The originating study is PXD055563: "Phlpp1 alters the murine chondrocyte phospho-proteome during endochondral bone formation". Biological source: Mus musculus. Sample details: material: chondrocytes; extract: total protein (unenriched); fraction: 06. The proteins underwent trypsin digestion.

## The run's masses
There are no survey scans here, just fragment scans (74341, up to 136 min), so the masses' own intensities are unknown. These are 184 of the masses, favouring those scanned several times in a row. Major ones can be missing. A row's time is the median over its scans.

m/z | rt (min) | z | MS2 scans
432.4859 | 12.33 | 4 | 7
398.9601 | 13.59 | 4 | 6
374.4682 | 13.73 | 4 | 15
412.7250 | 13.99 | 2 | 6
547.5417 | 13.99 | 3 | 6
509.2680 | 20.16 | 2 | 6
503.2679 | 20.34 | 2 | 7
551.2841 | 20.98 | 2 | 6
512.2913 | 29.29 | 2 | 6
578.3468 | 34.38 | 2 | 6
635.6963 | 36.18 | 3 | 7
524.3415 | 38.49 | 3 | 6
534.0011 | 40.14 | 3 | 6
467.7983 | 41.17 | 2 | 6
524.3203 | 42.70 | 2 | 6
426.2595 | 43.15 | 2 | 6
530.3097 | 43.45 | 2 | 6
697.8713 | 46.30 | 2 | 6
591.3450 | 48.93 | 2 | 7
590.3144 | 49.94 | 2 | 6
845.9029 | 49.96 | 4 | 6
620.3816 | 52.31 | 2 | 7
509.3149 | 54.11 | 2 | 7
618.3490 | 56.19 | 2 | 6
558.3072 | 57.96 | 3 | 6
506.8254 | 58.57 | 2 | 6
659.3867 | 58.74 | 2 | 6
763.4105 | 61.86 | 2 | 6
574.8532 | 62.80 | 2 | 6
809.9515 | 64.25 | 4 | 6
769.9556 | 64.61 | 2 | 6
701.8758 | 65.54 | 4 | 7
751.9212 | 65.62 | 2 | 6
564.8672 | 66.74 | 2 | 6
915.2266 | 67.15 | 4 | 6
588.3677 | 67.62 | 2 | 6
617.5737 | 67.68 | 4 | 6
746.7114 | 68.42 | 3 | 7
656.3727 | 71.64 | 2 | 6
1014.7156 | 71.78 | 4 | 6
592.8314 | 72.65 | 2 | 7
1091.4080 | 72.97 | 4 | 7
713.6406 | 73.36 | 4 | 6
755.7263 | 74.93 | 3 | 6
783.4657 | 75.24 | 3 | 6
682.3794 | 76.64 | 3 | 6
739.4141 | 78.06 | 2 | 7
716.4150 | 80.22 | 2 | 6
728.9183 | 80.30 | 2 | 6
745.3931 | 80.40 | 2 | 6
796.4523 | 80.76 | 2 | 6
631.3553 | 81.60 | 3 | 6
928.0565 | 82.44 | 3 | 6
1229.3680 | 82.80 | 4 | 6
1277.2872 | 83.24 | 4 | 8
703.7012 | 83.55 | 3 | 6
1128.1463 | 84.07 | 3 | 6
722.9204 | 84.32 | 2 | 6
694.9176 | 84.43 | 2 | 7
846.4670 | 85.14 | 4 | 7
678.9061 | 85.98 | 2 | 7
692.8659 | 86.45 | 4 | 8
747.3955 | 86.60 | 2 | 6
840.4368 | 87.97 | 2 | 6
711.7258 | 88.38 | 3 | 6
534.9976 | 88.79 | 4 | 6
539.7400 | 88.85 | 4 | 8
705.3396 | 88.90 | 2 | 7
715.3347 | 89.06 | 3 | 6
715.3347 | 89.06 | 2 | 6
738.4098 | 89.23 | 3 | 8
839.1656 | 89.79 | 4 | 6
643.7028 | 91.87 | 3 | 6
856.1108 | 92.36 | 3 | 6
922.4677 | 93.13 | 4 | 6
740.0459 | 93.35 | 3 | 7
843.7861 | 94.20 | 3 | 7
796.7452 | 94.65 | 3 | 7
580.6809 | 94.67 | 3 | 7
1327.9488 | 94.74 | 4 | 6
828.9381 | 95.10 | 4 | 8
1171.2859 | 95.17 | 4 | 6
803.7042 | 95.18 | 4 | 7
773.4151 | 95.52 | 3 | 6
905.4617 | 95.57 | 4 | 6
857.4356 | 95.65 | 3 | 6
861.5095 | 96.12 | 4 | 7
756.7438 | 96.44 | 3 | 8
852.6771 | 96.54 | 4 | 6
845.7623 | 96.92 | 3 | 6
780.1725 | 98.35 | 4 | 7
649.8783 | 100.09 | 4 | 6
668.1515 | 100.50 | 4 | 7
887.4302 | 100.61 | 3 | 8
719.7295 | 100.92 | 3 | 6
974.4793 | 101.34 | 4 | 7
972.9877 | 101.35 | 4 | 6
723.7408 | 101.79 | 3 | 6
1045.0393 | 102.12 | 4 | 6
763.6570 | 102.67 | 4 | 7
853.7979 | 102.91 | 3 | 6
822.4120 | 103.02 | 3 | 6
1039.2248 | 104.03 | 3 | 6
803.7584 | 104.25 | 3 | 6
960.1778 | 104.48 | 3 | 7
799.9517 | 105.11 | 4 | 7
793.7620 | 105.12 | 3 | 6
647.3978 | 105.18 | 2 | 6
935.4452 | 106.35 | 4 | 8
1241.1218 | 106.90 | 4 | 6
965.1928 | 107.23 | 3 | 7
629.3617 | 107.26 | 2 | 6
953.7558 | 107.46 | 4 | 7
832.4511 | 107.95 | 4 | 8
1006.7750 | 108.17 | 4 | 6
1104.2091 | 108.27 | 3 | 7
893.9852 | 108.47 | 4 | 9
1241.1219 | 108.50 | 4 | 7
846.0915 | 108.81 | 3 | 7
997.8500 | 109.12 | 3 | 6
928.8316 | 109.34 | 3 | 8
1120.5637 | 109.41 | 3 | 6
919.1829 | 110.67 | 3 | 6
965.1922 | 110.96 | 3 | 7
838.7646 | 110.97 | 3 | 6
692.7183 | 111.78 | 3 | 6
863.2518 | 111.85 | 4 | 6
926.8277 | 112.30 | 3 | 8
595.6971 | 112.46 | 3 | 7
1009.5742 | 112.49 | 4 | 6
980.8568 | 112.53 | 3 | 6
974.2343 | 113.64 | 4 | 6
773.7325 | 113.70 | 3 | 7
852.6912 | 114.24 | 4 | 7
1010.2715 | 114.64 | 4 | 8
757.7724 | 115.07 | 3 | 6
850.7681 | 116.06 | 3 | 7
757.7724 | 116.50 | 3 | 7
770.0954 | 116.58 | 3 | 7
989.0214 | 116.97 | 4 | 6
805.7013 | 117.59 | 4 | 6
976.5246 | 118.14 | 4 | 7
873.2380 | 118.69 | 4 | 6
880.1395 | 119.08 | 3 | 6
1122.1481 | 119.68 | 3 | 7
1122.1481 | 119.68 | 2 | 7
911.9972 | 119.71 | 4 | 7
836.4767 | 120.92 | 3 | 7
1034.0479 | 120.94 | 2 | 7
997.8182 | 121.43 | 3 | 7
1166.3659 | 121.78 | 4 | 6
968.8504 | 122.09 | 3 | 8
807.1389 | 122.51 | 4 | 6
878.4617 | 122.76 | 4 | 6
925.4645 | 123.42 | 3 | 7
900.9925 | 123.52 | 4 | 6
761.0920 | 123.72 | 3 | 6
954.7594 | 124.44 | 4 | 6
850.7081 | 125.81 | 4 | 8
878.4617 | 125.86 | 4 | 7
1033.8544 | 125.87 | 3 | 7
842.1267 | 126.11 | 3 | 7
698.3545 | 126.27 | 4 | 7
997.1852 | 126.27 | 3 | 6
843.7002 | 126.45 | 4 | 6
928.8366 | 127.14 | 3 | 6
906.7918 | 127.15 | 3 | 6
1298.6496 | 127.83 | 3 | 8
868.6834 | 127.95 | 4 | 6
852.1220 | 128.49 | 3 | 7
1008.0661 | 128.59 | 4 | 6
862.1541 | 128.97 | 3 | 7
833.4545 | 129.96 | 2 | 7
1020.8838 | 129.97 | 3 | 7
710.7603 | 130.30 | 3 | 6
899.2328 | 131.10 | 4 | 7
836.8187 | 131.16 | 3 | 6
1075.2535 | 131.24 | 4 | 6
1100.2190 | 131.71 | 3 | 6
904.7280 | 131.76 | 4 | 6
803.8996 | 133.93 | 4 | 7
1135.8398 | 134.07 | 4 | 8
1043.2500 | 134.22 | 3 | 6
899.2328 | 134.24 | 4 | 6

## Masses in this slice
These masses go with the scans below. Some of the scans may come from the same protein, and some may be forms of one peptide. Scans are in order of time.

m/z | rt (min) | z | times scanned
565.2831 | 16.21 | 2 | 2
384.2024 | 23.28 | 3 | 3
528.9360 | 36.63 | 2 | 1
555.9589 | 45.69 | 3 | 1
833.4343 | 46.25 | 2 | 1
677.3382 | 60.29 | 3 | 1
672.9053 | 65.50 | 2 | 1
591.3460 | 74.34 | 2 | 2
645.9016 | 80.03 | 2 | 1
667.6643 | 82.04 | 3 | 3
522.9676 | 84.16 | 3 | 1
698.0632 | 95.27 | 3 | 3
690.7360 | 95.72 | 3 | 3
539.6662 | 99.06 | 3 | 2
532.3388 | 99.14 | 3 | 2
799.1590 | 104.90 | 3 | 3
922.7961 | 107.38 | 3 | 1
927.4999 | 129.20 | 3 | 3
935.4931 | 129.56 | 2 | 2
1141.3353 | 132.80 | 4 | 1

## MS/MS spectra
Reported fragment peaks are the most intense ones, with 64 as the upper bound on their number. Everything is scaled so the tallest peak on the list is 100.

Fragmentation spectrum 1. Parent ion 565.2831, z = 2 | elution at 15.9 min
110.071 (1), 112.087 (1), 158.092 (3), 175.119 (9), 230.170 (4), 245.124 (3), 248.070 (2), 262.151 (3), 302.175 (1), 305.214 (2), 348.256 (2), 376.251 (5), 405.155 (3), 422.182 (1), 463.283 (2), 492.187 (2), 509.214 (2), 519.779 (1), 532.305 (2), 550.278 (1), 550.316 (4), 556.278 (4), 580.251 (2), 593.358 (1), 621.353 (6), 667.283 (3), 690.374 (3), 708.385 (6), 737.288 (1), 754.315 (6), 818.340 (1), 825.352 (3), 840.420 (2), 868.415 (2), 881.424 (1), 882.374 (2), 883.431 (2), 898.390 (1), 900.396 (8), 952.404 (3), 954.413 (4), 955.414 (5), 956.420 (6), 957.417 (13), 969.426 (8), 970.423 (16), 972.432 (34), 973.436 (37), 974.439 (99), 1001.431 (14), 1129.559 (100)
Rank 1: (tmtpro)-ASSASC(cam)SR
ID confidence: 99%
Explained peaks: imm(R-17) (112.087) | y1-17 (158.092) | y1 (175.119) | y2-17 (245.124) | y2 (262.151) | cleaved tag (305.214) | a1 (348.256) | b1 (376.251) | y3-17 (405.155) | y3 (422.182) | b2 (463.283) | y4-17 (492.187) | y4 (509.214) | b3-18 (532.305) | b3 (550.316) | prec-18^2+ (556.278) | y5 (580.251) | a4 (593.358) | b4 (621.353) | y6 (667.283) | b5-18 (690.374) | b5 (708.385) | y7-17 (737.288) | y7 (754.315) | a6 (840.420) | b6 (868.415) | prec (1129.559)

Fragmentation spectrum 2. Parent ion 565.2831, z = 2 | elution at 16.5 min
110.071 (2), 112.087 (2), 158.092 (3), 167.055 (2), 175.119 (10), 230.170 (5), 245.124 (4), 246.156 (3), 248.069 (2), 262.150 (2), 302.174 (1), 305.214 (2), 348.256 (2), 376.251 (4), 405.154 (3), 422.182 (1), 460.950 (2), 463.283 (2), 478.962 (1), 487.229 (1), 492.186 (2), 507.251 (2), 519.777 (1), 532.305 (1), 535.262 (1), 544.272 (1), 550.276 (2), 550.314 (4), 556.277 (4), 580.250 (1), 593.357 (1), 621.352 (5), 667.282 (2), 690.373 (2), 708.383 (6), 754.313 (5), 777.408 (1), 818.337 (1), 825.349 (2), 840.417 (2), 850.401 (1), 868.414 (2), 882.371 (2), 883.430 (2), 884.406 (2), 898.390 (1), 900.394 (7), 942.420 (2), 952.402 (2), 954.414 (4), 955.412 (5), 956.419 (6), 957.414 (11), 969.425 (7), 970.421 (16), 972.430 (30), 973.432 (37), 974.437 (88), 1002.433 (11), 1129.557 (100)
The same precursor as scan 1. The peaks in common include that scan's b5, b6, y1, y2, y3, y5, y6 and y7.
Rank 1: (tmtpro)-ASSASC(cam)SR
ID confidence: 99%
Explained peaks: imm(R-17) (112.087) | y1-17 (158.092) | y1 (175.119) | y2-17 (245.124) | y2 (262.150) | cleaved tag (305.214) | a1 (348.256) | b1 (376.251) | y3-17 (405.154) | y3 (422.182) | b2 (463.283) | y4-17 (492.186) | b3-18 (532.305) | b3 (550.314) | prec-18^2+ (556.277) | y5 (580.250) | a4 (593.357) | b4 (621.352) | y6 (667.282) | b5-18 (690.373) | b5 (708.383) | y7 (754.313) | a6 (840.417) | b6-18 (850.401) | b6 (868.414) | prec (1129.557)

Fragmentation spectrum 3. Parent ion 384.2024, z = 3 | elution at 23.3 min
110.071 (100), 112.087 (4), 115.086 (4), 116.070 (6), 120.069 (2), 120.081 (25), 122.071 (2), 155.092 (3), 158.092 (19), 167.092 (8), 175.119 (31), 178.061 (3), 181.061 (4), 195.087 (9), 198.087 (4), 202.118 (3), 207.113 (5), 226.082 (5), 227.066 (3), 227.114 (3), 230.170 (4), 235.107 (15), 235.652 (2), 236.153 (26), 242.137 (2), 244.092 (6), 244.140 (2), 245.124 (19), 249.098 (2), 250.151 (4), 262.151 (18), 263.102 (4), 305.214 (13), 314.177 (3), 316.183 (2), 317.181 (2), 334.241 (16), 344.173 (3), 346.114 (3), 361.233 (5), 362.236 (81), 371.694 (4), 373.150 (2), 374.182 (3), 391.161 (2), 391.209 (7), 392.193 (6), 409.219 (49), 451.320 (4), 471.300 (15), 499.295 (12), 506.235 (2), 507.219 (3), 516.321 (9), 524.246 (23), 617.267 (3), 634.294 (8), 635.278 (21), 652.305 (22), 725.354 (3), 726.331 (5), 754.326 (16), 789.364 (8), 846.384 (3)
Rank 1: (tmtpro)-GHQDFSR
ID confidence: 99%
Explained peaks: imm(H) (110.071) | imm(R-17) (112.087) | imm(F) (120.081) | y1-17 (158.092) | y1 (175.119) | FS-28 internal (207.113) | FS internal (235.107) | QD internal (244.092) | y2-18 (244.140) | y2-17 (245.124) | b2^2+ (250.151) | y2 (262.151) | DF internal (263.102) | cleaved tag (305.214) | b3^2+ (314.177) | a1 (334.241) | b1 (362.236) | b4^2+ (371.694) | QDF internal (391.161) | y3-18 (391.209) | y3-17 (392.193) | y3 (409.219) | a2 (471.300) | b2 (499.295) | y4-18 (506.235) | y4-17 (507.219) | y4 (524.246) | y5-18 (634.294) | y5-17 (635.278) | y5 (652.305) | b4-17 (725.354) | y6 (789.364)

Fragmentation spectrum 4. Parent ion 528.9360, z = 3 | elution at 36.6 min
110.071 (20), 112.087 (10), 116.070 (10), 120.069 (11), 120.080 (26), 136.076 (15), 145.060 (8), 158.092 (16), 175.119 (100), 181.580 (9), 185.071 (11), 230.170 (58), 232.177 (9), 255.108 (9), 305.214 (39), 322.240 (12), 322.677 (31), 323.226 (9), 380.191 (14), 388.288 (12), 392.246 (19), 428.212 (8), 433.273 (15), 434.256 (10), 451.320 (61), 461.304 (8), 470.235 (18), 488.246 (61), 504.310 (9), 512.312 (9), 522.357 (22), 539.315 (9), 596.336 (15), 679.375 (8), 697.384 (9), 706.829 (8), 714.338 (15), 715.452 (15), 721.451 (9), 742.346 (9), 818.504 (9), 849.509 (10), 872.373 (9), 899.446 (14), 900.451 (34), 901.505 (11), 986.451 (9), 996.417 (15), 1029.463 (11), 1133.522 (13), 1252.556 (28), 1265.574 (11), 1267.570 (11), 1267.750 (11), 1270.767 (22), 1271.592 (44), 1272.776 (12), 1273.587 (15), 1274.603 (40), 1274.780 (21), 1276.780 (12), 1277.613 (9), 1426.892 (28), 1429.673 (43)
Rank 1: (tmtpro)-SFGTEDRPTDR
ID confidence: 99%
Explained peaks: imm(R-17) (112.087) | imm(F) (120.080) | y1-17 (158.092) | y1 (175.119) | cleaved tag (305.214) | y5^2+ (322.677) | y6^2+ (380.191) | b1 (392.246) | y4-18 (470.235) | y4 (488.246) | b2 (539.315) | b3 (596.336) | b4-18 (679.375) | b4 (697.384) | y6-17 (742.346) | y9-17 (1029.463)

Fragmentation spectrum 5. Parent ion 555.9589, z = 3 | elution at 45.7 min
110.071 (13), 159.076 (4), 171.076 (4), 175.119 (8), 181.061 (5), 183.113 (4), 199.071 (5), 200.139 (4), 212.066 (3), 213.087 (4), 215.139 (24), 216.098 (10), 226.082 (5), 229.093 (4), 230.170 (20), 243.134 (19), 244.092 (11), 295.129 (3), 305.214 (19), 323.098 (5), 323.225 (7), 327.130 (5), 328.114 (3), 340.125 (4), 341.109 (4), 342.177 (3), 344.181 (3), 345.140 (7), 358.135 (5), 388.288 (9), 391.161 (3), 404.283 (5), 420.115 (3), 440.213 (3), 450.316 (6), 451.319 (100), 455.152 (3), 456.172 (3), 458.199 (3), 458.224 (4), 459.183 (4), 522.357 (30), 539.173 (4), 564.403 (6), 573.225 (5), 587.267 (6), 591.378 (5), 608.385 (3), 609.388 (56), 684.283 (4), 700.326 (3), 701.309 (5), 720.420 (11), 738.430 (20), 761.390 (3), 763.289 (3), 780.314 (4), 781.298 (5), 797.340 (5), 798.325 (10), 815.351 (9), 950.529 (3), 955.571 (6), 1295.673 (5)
Rank 1: IETNENNLESAK(tmtpro)
ID confidence: 99%
Explained peaks: SA internal (159.076) | a2 (215.139) | TN internal (216.098) | NE-18 internal (226.082) | NN internal (229.093) | b2 (243.134) | NE internal (244.092) | cleaved tag (305.214) | ETN-18 internal (327.130) | NEN-18 internal (340.125) | NNL internal (342.177) | b3 (344.181) | ETN internal (345.140) | NEN internal (358.135) | b4-18 (440.213) | y1 (451.319) | b4 (458.224) | TNEN internal (459.183) | y2 (522.357) | b5 (587.267) | y3-18 (591.378) | y3 (609.388) | b6-17 (684.283) | b6 (701.309) | y4-18 (720.420) | y4 (738.430) | b7-18 (797.340) | b7-17 (798.325) | b7 (815.351)

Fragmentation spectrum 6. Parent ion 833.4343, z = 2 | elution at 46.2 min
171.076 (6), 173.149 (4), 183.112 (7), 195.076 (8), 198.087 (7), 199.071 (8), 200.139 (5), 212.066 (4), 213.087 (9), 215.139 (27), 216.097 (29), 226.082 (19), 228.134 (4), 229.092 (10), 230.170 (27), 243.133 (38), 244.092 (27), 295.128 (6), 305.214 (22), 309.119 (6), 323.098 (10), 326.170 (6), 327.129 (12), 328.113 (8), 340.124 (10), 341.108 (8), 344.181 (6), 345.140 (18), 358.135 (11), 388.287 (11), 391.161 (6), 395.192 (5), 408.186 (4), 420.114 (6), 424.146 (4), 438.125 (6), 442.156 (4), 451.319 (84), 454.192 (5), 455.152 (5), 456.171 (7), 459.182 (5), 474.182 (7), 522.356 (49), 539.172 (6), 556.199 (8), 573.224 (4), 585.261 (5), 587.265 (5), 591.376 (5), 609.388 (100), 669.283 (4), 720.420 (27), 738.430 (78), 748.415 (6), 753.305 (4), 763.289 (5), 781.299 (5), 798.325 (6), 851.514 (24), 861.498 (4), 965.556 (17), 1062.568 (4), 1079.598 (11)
The same neutral mass as scan 5, in a different charge state. Recurring here: scan 5's b2, b3, b5, y1, y2, y3 and y4.
Rank 1: IETNENNLESAK(tmtpro)
ID confidence: 99%
Explained peaks: TN-18 internal (198.087) | NL-28 internal (200.139) | a2 (215.139) | TN internal (216.097) | NE-18 internal (226.082) | NL internal (228.134) | NN internal (229.092) | b2 (243.133) | NE internal (244.092) | cleaved tag (305.214) | b3-18 (326.170) | ETN-18 internal (327.129) | NEN-18 internal (340.124) | b3 (344.181) | ETN internal (345.140) | NEN internal (358.135) | y1 (451.319) | TNEN internal (459.182) | ETNE internal (474.182) | y2 (522.356) | b5 (587.265) | y3-18 (591.376) | y3 (609.388) | y4-18 (720.420) | y4 (738.430) | b7-17 (798.325) | y5 (851.514) | y6 (965.556) | y7-17 (1062.568) | y7 (1079.598)

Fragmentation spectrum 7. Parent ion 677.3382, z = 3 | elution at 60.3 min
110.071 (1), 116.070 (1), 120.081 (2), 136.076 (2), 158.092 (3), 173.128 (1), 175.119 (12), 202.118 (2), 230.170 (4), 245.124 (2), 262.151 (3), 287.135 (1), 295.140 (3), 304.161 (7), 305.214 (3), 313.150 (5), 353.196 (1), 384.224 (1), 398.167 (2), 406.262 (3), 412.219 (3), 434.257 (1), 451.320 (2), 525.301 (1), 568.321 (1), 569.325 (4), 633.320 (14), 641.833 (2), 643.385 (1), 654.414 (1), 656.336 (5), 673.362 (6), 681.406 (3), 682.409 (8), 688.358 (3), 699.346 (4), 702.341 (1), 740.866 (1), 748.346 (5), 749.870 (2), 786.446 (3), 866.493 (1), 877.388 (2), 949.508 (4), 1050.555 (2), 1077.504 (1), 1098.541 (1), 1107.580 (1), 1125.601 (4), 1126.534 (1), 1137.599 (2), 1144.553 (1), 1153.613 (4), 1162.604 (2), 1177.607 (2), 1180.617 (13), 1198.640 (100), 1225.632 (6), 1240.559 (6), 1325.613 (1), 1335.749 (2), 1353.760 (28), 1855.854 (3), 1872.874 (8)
Rank 1: (tmtpro)-ERDFTSLEN(deam)TVEER
ID confidence: 99%
Explained peaks: imm(F) (120.081) | y1-17 (158.092) | y1 (175.119) | y2-17 (287.135) | y2 (304.161) | cleaved tag (305.214) | b3^2+ (353.196) | a1 (406.262) | b1 (434.257) | y5 (633.320) | b8^2+ (641.833) | b3-17 (688.358) | b9^2+ (699.346) | b10-18^2+ (740.866) | y6 (748.346) | b10^2+ (749.870) | y7 (877.388) | y9 (1077.504) | b7 (1153.613) | y11 (1325.613)

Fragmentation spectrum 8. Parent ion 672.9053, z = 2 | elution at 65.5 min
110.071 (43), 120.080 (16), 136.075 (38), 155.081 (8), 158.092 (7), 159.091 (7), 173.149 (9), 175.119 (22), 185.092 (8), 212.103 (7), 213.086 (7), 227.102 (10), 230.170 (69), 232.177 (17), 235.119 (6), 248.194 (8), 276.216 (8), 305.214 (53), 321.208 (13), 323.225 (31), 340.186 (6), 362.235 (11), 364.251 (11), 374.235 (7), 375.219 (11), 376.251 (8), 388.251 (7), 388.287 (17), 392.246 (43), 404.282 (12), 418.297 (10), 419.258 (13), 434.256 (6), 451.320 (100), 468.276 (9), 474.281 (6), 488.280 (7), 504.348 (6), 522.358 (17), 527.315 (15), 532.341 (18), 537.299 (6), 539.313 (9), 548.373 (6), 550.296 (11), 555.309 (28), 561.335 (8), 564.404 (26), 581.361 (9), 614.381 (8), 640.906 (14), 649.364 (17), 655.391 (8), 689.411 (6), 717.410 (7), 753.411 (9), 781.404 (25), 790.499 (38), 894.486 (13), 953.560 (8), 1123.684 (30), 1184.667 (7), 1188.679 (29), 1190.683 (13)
Rank 1: RAGRNPELK(tmtpro)
ID confidence: 50%
Also possible: RAGRNEPLK(tmtpro) (prob. 15%)
The peaks leave doubt about the order of one residue pair.
Explained peaks, assuming the first: cleaved tag (305.214) | PEL internal (340.186) | y1 (451.320) | a5 (527.315) | b5-18 (537.299) | b5 (555.309) | y2 (564.404) | a7 (753.411) | b7 (781.404) | y4 (790.499) | b8 (894.486)

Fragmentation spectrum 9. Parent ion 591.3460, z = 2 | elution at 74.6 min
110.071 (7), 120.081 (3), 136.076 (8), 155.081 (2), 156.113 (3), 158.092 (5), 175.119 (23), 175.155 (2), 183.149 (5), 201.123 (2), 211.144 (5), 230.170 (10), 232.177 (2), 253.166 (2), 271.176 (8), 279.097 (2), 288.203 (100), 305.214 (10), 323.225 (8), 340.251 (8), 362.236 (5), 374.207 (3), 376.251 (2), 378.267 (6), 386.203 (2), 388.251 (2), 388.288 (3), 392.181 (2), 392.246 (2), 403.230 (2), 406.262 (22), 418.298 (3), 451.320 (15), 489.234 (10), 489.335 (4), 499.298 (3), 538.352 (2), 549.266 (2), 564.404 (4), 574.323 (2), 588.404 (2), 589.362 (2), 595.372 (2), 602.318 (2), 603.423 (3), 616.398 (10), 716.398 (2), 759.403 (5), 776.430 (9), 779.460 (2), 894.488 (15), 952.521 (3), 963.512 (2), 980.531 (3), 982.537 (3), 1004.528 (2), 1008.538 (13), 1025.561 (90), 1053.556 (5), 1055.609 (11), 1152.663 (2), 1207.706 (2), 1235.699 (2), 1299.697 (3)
Rank 1: (tmtpro)-TPLYDLR
ID confidence: 99%
Explained peaks: imm(Y) (136.076) | y1-17 (158.092) | y1 (175.119) | PL-28 internal (183.149) | PL internal (211.144) | y2-17 (271.176) | YD internal (279.097) | y2 (288.203) | cleaved tag (305.214) | PLY internal (374.207) | a1 (378.267) | y3-17 (386.203) | LYD internal (392.181) | y3 (403.230) | b1 (406.262) | PLYD internal (489.234) | y4-17 (549.266) | a3 (588.404) | PLYDL internal (602.318) | b3 (616.398) | y6-17 (759.403) | y6 (776.430) | b4 (779.460) | b5 (894.488)

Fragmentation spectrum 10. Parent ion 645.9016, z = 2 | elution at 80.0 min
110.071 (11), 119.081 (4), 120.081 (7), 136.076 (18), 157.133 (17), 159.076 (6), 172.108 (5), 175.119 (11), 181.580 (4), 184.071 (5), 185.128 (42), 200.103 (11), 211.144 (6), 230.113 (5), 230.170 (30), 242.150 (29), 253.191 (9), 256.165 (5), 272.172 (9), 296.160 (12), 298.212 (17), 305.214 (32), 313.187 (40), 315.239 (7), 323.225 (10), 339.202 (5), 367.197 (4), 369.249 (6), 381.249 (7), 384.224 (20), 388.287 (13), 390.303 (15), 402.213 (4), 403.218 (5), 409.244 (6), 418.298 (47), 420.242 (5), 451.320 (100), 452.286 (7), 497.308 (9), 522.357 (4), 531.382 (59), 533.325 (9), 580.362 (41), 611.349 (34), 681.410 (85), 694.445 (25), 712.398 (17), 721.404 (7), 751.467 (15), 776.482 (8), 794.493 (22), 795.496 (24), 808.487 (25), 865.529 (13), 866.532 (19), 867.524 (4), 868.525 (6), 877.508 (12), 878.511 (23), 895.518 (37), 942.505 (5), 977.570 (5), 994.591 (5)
Rank 1: LALQALTEK(tmtpro)
ID confidence: 99%
Explained peaks: a2 (157.133) | b2 (185.128) | b3 (298.212) | cleaved tag (305.214) | ALQ internal (313.187) | ALQA internal (384.224) | b4-17 (409.244) | y1 (451.320) | b5 (497.308) | y2 (580.362) | y3 (681.410) | y4-18 (776.482) | y4 (794.493) | y5 (865.529)

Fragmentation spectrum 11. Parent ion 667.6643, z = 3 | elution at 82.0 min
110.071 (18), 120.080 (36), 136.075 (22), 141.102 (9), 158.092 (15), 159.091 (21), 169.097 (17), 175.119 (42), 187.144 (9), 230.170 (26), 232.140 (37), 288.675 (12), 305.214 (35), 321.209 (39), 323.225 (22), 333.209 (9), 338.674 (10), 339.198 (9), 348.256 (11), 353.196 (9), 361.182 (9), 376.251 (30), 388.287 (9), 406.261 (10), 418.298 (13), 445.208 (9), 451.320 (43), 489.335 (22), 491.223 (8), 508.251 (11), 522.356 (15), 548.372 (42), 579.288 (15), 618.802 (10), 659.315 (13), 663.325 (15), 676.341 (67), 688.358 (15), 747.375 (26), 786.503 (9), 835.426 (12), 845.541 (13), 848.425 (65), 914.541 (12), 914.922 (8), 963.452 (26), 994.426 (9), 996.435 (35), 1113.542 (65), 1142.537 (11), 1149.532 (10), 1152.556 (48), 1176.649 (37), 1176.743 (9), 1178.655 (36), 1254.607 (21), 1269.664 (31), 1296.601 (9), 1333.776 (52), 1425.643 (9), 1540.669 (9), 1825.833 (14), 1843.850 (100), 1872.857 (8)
Rank 1: (tmtpro)-RDEFWDTAPAFEGR
ID confidence: 99%
Explained peaks: imm(F) (120.080) | y1-17 (158.092) | imm(W) (159.091) | y1 (175.119) | y2 (232.140) | b2^2+ (288.675) | cleaved tag (305.214) | y6^2+ (338.674) | b3^2+ (353.196) | y3 (361.182) | PAFE internal (445.208) | y4-17 (491.223) | y4 (508.251) | y5 (579.288) | b7-18^2+ (618.802) | y6-17 (659.315) | b8^2+ (663.325) | y6 (676.341) | b3-17 (688.358) | y7 (747.375) | b4-17 (835.426) | y8 (848.425) | y9 (963.452) | y10 (1149.532) | b7 (1254.607) | y11 (1296.601) | y12 (1425.643) | y13 (1540.669)

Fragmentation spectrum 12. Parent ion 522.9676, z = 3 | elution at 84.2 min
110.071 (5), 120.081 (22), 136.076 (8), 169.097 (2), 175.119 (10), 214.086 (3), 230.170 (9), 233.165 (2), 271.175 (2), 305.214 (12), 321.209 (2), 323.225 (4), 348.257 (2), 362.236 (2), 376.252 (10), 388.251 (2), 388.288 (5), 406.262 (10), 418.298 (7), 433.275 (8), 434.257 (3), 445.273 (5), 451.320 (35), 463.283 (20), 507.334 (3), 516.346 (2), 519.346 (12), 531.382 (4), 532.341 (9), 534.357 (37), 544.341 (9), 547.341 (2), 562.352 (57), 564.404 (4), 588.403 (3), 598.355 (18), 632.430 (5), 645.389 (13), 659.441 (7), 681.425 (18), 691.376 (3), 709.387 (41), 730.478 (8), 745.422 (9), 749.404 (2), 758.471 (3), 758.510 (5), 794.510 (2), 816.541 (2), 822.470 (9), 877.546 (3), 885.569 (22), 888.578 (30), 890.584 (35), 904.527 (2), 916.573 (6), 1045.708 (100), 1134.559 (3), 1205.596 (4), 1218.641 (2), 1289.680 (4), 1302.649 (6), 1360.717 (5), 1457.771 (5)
Rank 1: (tmtpro)-ASVM(ox)LFM(ox)K(tmtpro)
ID confidence: 99%
Explained peaks: imm(F) (120.081) | cleaved tag (305.214) | a1 (348.257) | b1 (376.252) | b2-18 (445.273) | y1 (451.320) | b2 (463.283) | a3 (534.357) | b3-18 (544.341) | b3 (562.352) | y2 (598.355) | b4-64 (645.389) | y3-64 (681.425) | b4-18 (691.376) | b4 (709.387) | y3 (745.422) | b5-64 (758.471) | y4-64 (794.510) | b5 (822.470)

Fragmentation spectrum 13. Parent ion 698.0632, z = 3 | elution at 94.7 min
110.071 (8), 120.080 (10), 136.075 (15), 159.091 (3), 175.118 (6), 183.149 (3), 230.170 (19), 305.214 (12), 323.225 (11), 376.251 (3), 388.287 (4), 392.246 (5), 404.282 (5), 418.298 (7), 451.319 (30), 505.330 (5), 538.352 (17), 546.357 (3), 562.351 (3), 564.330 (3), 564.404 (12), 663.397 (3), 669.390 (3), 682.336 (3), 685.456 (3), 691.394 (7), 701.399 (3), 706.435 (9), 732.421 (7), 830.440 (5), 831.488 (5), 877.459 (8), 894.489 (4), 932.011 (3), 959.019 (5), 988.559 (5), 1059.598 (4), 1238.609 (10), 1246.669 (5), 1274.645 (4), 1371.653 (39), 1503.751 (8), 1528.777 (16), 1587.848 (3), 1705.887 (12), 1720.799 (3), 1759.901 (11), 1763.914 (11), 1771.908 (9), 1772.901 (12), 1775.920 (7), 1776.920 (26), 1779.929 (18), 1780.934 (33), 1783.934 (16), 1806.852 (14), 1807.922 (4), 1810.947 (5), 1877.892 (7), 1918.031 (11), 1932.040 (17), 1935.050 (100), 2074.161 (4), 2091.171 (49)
Rank 1: (tmtpro)-SLGETQLALSSDLK(tmtpro) with a sodium ion in place of a proton (+21.982 Da) (unlocalised)
ID confidence: 40%
Explained peaks: cleaved tag (305.214) | b1 (392.246) | y1 (451.319) | b2 (505.330) | b3 (562.351) | y2 (564.404) | a4 (663.397) | b4 (691.394) | y10^2+ (701.399) | y6 (988.559) | y7 (1059.598) | b12 (1528.777) | y12 (1587.848)

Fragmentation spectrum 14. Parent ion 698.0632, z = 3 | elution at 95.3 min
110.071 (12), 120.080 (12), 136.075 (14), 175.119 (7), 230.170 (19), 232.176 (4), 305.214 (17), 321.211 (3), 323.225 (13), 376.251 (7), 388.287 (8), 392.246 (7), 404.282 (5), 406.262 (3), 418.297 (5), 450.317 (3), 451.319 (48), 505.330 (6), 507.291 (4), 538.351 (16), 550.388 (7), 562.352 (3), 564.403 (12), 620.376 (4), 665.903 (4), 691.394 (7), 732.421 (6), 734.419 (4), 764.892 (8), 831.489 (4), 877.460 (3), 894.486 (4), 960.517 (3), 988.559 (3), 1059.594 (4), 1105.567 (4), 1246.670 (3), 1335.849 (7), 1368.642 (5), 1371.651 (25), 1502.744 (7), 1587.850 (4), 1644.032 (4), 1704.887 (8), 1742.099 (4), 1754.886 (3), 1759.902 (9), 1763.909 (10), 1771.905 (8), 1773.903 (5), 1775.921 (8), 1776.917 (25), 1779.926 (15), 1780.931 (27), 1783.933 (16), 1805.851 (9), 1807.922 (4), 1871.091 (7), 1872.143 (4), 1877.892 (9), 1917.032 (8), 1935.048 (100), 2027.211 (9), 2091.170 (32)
Rank 1: (tmtpro)-SLGETQLALSSDLK(tmtpro), carrying a sodium ion in place of a proton (+21.982 Da) at an undetermined site
ID confidence: 40%
Explained peaks: cleaved tag (305.214) | b1 (392.246) | y1 (451.319) | b2 (505.330) | b3 (562.352) | y2 (564.403) | b4 (691.394) | y6 (988.559) | y7 (1059.594) | y12 (1587.850)

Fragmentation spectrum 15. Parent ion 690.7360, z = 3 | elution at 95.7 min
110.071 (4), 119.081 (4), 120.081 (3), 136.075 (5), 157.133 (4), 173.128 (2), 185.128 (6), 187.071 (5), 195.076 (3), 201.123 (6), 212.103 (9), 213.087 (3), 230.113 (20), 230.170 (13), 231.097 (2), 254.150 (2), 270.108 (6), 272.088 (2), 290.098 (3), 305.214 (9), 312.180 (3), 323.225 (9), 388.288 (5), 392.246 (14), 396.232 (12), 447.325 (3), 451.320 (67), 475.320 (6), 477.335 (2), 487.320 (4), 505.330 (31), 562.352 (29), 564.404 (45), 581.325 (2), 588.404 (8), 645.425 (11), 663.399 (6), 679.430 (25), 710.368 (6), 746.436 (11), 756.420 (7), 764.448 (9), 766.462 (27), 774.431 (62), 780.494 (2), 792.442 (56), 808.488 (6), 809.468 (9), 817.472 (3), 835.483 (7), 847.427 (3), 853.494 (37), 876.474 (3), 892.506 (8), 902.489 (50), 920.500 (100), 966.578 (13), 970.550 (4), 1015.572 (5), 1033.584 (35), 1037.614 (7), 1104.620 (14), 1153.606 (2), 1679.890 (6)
Rank 1: (tmtpro)-SLGETQLALSSDLK(tmtpro)
ID confidence: 99%
Explained peaks: LA-28 internal (157.133) | LS-28 internal (173.128) | LA internal (185.128) | GE internal (187.071) | LS internal (201.123) | TQ-18 internal (212.103) | ET-18 internal (213.087) | TQ internal (230.113) | ET internal (231.097) | SSD-18 internal (272.088) | SSD internal (290.098) | cleaved tag (305.214) | b1 (392.246) | y1 (451.320) | a2 (477.335) | b2-18 (487.320) | b2 (505.330) | b3 (562.352) | y2 (564.404) | y3 (679.430) | a5 (764.448) | y4 (766.462) | b5-18 (774.431) | b5 (792.442) | y5-18 (835.483) | y5 (853.494) | a6 (892.506) | b6-18 (902.489) | b6 (920.500) | y6 (966.578) | b7-18 (1015.572) | b7 (1033.584) | y7 (1037.614) | b8 (1104.620)

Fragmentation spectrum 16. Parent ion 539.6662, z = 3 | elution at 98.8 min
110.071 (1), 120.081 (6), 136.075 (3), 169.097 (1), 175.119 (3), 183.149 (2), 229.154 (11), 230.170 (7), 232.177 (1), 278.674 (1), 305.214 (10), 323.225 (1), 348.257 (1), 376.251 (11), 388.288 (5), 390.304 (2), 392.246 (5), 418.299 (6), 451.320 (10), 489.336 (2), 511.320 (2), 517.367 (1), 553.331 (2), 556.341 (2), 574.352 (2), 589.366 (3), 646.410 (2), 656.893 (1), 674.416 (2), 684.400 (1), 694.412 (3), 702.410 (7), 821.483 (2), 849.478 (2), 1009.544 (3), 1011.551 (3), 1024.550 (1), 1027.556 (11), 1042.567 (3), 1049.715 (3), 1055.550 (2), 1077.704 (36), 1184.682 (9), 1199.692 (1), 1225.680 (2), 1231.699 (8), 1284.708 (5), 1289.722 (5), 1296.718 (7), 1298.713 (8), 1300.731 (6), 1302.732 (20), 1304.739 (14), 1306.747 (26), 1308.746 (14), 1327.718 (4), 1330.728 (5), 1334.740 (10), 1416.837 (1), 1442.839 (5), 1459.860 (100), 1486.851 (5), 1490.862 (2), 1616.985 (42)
Rank 1: unassigned

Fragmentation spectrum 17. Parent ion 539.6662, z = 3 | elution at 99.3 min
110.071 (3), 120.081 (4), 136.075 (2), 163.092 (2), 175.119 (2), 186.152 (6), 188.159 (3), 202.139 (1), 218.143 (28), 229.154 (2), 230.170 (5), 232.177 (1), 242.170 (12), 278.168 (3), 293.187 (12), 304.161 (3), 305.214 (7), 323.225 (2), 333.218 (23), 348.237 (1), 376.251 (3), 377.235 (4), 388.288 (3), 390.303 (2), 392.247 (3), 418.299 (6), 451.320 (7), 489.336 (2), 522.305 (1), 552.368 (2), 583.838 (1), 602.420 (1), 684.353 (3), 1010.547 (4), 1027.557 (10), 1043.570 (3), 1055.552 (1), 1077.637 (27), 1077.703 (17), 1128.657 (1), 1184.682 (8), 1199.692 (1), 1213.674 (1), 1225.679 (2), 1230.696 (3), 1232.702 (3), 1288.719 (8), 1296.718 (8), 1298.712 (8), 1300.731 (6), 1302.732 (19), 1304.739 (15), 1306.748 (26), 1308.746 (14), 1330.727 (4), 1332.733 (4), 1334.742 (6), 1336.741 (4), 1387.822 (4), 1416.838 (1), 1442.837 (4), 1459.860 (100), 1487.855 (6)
Rank 1: (tmtpro)-LALQALTEK(tmtpro) with a sodium ion in place of a proton (+21.982 Da); the site is not settled
ID confidence: 35%
Explained peaks: cleaved tag (305.214) | a1 (390.303) | b1 (418.299) | y1 (451.320) | b2 (489.336) | b3 (602.420) | y7 (1128.657) | y8 (1199.692)

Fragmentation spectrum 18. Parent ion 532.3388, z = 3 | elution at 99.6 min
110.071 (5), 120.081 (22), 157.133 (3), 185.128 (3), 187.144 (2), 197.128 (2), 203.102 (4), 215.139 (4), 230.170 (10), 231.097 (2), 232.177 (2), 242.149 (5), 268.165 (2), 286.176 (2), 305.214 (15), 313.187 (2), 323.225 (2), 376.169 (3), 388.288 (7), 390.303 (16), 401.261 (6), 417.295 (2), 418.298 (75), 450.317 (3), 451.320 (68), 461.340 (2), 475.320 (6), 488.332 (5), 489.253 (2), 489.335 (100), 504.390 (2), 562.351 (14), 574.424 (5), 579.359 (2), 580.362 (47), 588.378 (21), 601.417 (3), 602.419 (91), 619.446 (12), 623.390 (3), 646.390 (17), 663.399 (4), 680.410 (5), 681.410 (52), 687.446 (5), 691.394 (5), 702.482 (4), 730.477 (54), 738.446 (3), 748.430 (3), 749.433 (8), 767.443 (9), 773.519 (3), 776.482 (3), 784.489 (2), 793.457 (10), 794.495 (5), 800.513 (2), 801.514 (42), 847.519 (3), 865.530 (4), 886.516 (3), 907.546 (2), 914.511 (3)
Relative to scan 10, the neutral mass is about 304.21 Da heavier. The peaks in common include that scan's y1, y2, y3, y4 and y5. Shifted by that mass: that scan's b2 to 489.335, b3 to 602.419, b5 to 801.514.
Rank 1: (tmtpro)-LALQALTEK(tmtpro)
ID confidence: 99%
Explained peaks: AL-28 internal (157.133) | AL internal (185.128) | LT-28 internal (187.144) | LT-18 internal (197.128) | TE-28 internal (203.102) | LT internal (215.139) | TE internal (231.097) | LQ internal (242.149) | ALT-18 internal (268.165) | ALT internal (286.176) | cleaved tag (305.214) | ALQ internal (313.187) | a1 (390.303) | b1 (418.298) | y1 (451.320) | a2 (461.340) | b2 (489.335) | y2-18 (562.351) | a3 (574.424) | y2 (580.362) | b3 (602.419) | y3-18 (663.399) | y3 (681.410) | a4 (702.482) | b4 (730.477) | a5 (773.519) | y4-18 (776.482) | b5-17 (784.489) | y4 (794.495) | b5 (801.514) | y5-18 (847.519) | y5 (865.530)

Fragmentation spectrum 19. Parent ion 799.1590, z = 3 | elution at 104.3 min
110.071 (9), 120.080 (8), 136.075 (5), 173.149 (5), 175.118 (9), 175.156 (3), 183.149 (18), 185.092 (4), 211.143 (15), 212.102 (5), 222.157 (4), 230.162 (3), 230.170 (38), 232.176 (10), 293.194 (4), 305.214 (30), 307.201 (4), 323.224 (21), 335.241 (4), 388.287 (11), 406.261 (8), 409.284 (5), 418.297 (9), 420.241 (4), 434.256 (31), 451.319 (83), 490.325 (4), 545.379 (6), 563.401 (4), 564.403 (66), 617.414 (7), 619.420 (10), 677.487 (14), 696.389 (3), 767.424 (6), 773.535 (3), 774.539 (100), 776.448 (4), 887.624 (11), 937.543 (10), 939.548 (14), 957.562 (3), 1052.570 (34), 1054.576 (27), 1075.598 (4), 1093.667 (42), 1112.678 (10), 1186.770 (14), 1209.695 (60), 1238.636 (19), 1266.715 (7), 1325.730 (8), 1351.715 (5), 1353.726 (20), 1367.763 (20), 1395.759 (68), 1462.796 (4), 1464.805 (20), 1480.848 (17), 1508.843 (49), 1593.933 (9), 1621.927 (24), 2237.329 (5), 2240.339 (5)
Rank 1: (tmtpro)-ELK(tmtpro)DN(deam)GELLPILK(tmtpro)
ID confidence: 98%
Explained peaks: LP-28 internal (183.149) | LP internal (211.143) | cleaved tag (305.214) | a1 (406.261) | b1 (434.256) | y1 (451.319) | b3^2+ (490.325) | y2 (564.403) | y3 (677.487) | y4 (774.539) | LK(tmtpro)DN(deam) internal (776.448) | y5 (887.624) | y8 (1186.770) | b5 (1209.695) | b6 (1266.715) | a7 (1367.763) | b7 (1395.759) | a8 (1480.848) | b8 (1508.843) | a9 (1593.933) | b9 (1621.927)

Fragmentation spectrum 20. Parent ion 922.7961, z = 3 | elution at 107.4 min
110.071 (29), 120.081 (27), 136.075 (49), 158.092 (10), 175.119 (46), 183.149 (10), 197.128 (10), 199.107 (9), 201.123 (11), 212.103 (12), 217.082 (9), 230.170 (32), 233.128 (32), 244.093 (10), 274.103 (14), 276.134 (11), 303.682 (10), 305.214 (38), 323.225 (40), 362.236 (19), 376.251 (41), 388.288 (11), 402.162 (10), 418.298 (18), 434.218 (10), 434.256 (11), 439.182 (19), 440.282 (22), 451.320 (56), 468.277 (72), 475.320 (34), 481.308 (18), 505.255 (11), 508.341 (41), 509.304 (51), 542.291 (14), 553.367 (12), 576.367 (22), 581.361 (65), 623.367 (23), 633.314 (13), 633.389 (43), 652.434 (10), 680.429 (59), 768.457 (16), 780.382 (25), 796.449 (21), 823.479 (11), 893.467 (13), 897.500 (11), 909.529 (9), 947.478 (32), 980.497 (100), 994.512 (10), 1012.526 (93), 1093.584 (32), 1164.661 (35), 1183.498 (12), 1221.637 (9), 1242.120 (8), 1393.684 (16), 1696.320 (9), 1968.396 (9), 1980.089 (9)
Rank 1: (tmtpro)-AVTGYTDPYTGDQISLFQAMQR
ID confidence: 99%
Explained peaks: imm(F) (120.081) | imm(Y) (136.075) | y1-17 (158.092) | y1 (175.119) | TGD internal (274.103) | cleaved tag (305.214) | b1 (376.251) | TGDQ internal (402.162) | y3 (434.218) | b2 (475.320) | y4 (505.255) | b3 (576.367) | y5 (633.314) | b4 (633.389) | a5 (768.457) | y6 (780.382) | b5 (796.449) | y7 (893.467) | b6 (897.500) | y8 (980.497) | b7-18 (994.512) | b7 (1012.526) | y9 (1093.584) | y10 (1221.637) | y12 (1393.684)

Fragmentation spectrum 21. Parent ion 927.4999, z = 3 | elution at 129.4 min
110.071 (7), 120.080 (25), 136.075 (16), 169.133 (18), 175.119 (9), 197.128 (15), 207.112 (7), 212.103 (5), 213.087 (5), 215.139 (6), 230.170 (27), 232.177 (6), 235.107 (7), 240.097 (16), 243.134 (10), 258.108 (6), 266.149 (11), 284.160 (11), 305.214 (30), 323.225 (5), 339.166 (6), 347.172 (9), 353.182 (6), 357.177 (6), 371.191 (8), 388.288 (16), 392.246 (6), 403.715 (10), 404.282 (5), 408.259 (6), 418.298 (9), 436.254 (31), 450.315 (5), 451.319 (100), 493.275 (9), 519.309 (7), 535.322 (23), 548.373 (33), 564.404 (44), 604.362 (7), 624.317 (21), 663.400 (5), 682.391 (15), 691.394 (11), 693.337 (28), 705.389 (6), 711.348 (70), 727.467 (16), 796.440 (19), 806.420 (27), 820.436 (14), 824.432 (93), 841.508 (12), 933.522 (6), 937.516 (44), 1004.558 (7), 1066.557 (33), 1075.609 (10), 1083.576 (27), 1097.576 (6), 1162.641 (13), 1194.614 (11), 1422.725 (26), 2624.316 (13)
Rank 1: (tmtpro)-MGMSIIEQLDPVSFSNYLK(tmtpro)
ID confidence: 99%
Explained peaks: imm(F) (120.080) | imm(Y) (136.075) | PV-28 internal (169.133) | PV internal (197.128) | SF-28 internal (207.112) | DP internal (213.087) | IE-28 internal (215.139) | SF internal (235.107) | EQ-18 internal (240.097) | IE internal (243.134) | EQ internal (258.108) | PVS-18 internal (266.149) | PVS internal (284.160) | cleaved tag (305.214) | IEQ-18 internal (353.182) | QLD internal (357.177) | IEQ internal (371.191) | a1 (408.259) | b1 (436.254) | y1 (451.319) | b2 (493.275) | y2 (564.404) | b3 (624.317) | b4-18 (693.337) | b4 (711.348) | y3 (727.467) | a5 (796.440) | b5-18 (806.420) | b5 (824.432) | y4 (841.508) | b6 (937.516) | b7 (1066.557) | y6 (1075.609) | y7 (1162.641) | b8 (1194.614) | b10 (1422.725)

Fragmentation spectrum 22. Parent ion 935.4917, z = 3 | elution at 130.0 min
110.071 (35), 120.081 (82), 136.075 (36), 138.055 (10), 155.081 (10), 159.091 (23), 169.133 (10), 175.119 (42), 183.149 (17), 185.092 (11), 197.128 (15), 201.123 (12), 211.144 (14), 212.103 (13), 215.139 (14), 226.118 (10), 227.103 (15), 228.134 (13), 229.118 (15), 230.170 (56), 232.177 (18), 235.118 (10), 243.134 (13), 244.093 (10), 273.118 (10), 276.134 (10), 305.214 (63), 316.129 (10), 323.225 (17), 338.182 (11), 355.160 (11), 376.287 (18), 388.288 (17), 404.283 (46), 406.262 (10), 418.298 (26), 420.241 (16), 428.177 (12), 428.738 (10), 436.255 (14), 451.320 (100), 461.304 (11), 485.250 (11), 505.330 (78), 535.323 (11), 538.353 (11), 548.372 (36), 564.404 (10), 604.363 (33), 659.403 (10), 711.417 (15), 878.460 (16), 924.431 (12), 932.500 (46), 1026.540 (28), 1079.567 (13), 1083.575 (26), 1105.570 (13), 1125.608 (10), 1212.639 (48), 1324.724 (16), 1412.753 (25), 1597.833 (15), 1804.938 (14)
Rank 1: (tmtpro)-VTPGTGDFQGQSISVWELLFYR
ID confidence: 99%
Explained peaks: imm(F) (120.081) | imm(Y) (136.075) | PG internal (155.081) | imm(W) (159.091) | y1 (175.119) | SI internal (201.123) | EL-28 internal (215.139) | EL internal (243.134) | GQS internal (273.118) | FQ internal (276.134) | cleaved tag (305.214) | WE internal (316.129) | y2 (338.182) | a1 (376.287) | b1 (404.283) | PGTGD internal (428.177) | y3 (485.250) | b2 (505.330) | b4 (659.403) | y5 (711.417) | b7 (932.500) | y7 (1026.540) | b8 (1079.567) | y8 (1125.608) | y9 (1212.639) | y11 (1412.753) | y13 (1597.833)

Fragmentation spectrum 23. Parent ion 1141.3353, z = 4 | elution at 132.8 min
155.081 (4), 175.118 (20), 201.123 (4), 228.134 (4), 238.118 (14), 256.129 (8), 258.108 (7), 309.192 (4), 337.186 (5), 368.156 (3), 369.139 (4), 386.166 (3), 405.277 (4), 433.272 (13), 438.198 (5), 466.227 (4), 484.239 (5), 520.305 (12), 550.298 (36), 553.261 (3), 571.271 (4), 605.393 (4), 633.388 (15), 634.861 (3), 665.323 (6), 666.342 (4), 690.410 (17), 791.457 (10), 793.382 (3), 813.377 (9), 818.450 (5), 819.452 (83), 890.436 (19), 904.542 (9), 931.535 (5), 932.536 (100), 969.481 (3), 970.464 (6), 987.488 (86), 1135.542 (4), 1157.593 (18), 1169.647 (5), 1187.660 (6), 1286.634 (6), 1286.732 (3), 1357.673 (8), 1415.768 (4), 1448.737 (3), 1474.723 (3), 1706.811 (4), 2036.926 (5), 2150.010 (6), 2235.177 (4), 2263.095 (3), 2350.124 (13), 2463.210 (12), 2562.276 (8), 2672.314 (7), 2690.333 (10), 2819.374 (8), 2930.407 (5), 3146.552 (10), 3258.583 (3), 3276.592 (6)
Rank 1: (tmtpro)-QSLGELPGTVESLQEQVLSLLSQDQAQAEGLPPQDFLDR, carrying a sodium ion in place of a proton (+21.982 Da) at an undetermined site
ID confidence: 90%
Explained peaks: PG internal (155.081) | y1 (175.118) | SL internal (201.123) | QV internal (228.134) | PGT-18 internal (238.118) | PGT internal (256.129) | QE internal (258.108) | QEQ-18 internal (368.156) | QEQ internal (386.166) | a1 (405.277) | b1 (433.272) | PPQD internal (438.198) | PGTVE internal (484.239) | b2 (520.305) | y4 (550.298) | PGTVES internal (571.271) | a3 (605.393) | b3 (633.388) | y5 (665.323) | b4 (690.410) | a5 (791.457) | y6 (793.382) | b5 (819.452) | y7 (890.436) | a6 (904.542) | b6 (932.536) | y8-18 (969.481) | y8-17 (970.464) | y8 (987.488) | y10 (1157.593) | b9-18 (1169.647) | b9 (1187.660) | y11 (1286.634) | b10 (1286.732) | y12 (1357.673) | b11 (1415.768) | y18 (2036.926) | y19 (2150.010) | y20 (2263.095) | y21 (2350.124) | y22 (2463.210) | y23 (2562.276) | y24-18 (2672.314) | y24 (2690.333) | y25 (2819.374) | y26-17 (2930.407) | y29-18 (3258.583) | y29 (3276.592)

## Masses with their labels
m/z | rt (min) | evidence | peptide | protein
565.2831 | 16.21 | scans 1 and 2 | (tmtpro)-ASSASC(cam)SR | Ckap4
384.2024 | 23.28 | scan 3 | (tmtpro)-GHQDFSR | Ckap4
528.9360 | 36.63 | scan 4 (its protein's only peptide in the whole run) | (tmtpro)-SFGTEDRPTDR | Lsm14a (or a close relative) (rests on one peptide)
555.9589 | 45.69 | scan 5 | IETNENNLESAK(tmtpro) | Ckap4
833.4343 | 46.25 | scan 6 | IETNENNLESAK(tmtpro) | Ckap4
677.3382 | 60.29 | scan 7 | (tmtpro)-ERDFTSLEN(deam)TVEER | Ckap4
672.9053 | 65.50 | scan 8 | RAGRNPELK(tmtpro) (only a guess) | -
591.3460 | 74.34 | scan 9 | (tmtpro)-TPLYDLR | Memo1
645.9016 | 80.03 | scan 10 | LALQALTEK(tmtpro) | Ckap4
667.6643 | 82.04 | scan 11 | (tmtpro)-RDEFWDTAPAFEGR | Ubtd1 (or a close relative)
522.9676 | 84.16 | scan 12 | (tmtpro)-ASVM(ox)LFM(ox)K(tmtpro) | Glrx3
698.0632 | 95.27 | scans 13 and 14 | (tmtpro)-SLGETQLALSSDLK(tmtpro) with a sodium ion in place of a proton (+21.982 Da); the site is not settled (only a guess) | Ckap4, if the peptide is right
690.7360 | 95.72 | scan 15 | (tmtpro)-SLGETQLALSSDLK(tmtpro) | Ckap4
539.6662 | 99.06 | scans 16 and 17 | (tmtpro)-LALQALTEK(tmtpro) with a sodium ion in place of a proton (+21.982 Da) (unlocalised) (only a guess) | Ckap4, if the peptide is right
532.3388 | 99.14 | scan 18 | (tmtpro)-LALQALTEK(tmtpro) | Ckap4
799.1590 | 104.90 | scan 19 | (tmtpro)-ELK(tmtpro)DN(deam)GELLPILK(tmtpro) | Glrx3
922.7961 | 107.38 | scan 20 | (tmtpro)-AVTGYTDPYTGDQISLFQAMQR | Eppk1
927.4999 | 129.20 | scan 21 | (tmtpro)-MGMSIIEQLDPVSFSNYLK(tmtpro) | Memo1
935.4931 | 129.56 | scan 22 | (tmtpro)-VTPGTGDFQGQSISVWELLFYR | Eppk1
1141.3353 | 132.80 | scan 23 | (tmtpro)-QSLGELPGTVESLQEQVLSLLSQDQAQAEGLPPQDFLDR + a sodium ion in place of a proton (+21.982 Da) (site open) | Ckap4

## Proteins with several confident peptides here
- Scans 1, 2, 3, 5, 6, 7, 10, 15, 18 and 23: 7 peptides of Cytoskeleton-associated protein 4 (Ckap4, Q8BMK4). These scans cover residues 74-81, 119-125, 206-219, 327-335, 450-463, 467-505 and 540-551 of its 575 residues. Scans 13, 14 and 17 may belong here too.
- Scans 9 and 21: 2 peptides of Protein MEMO1 (Memo1, Q91VH6). These scans cover residues 98-104 and 219-237 of its 297 residues.
- Scans 12 and 19: 2 peptides of Glutaredoxin-3 (Glrx3, Q9CQM9). These scans cover residues 248-255 and 322-334 of its 337 residues.
- Scans 20 and 22: 2 peptides of Epiplakin (Eppk1, Q8R0W0). These scans cover residues 2314-2335 and 2448-2469 of its 6548 residues.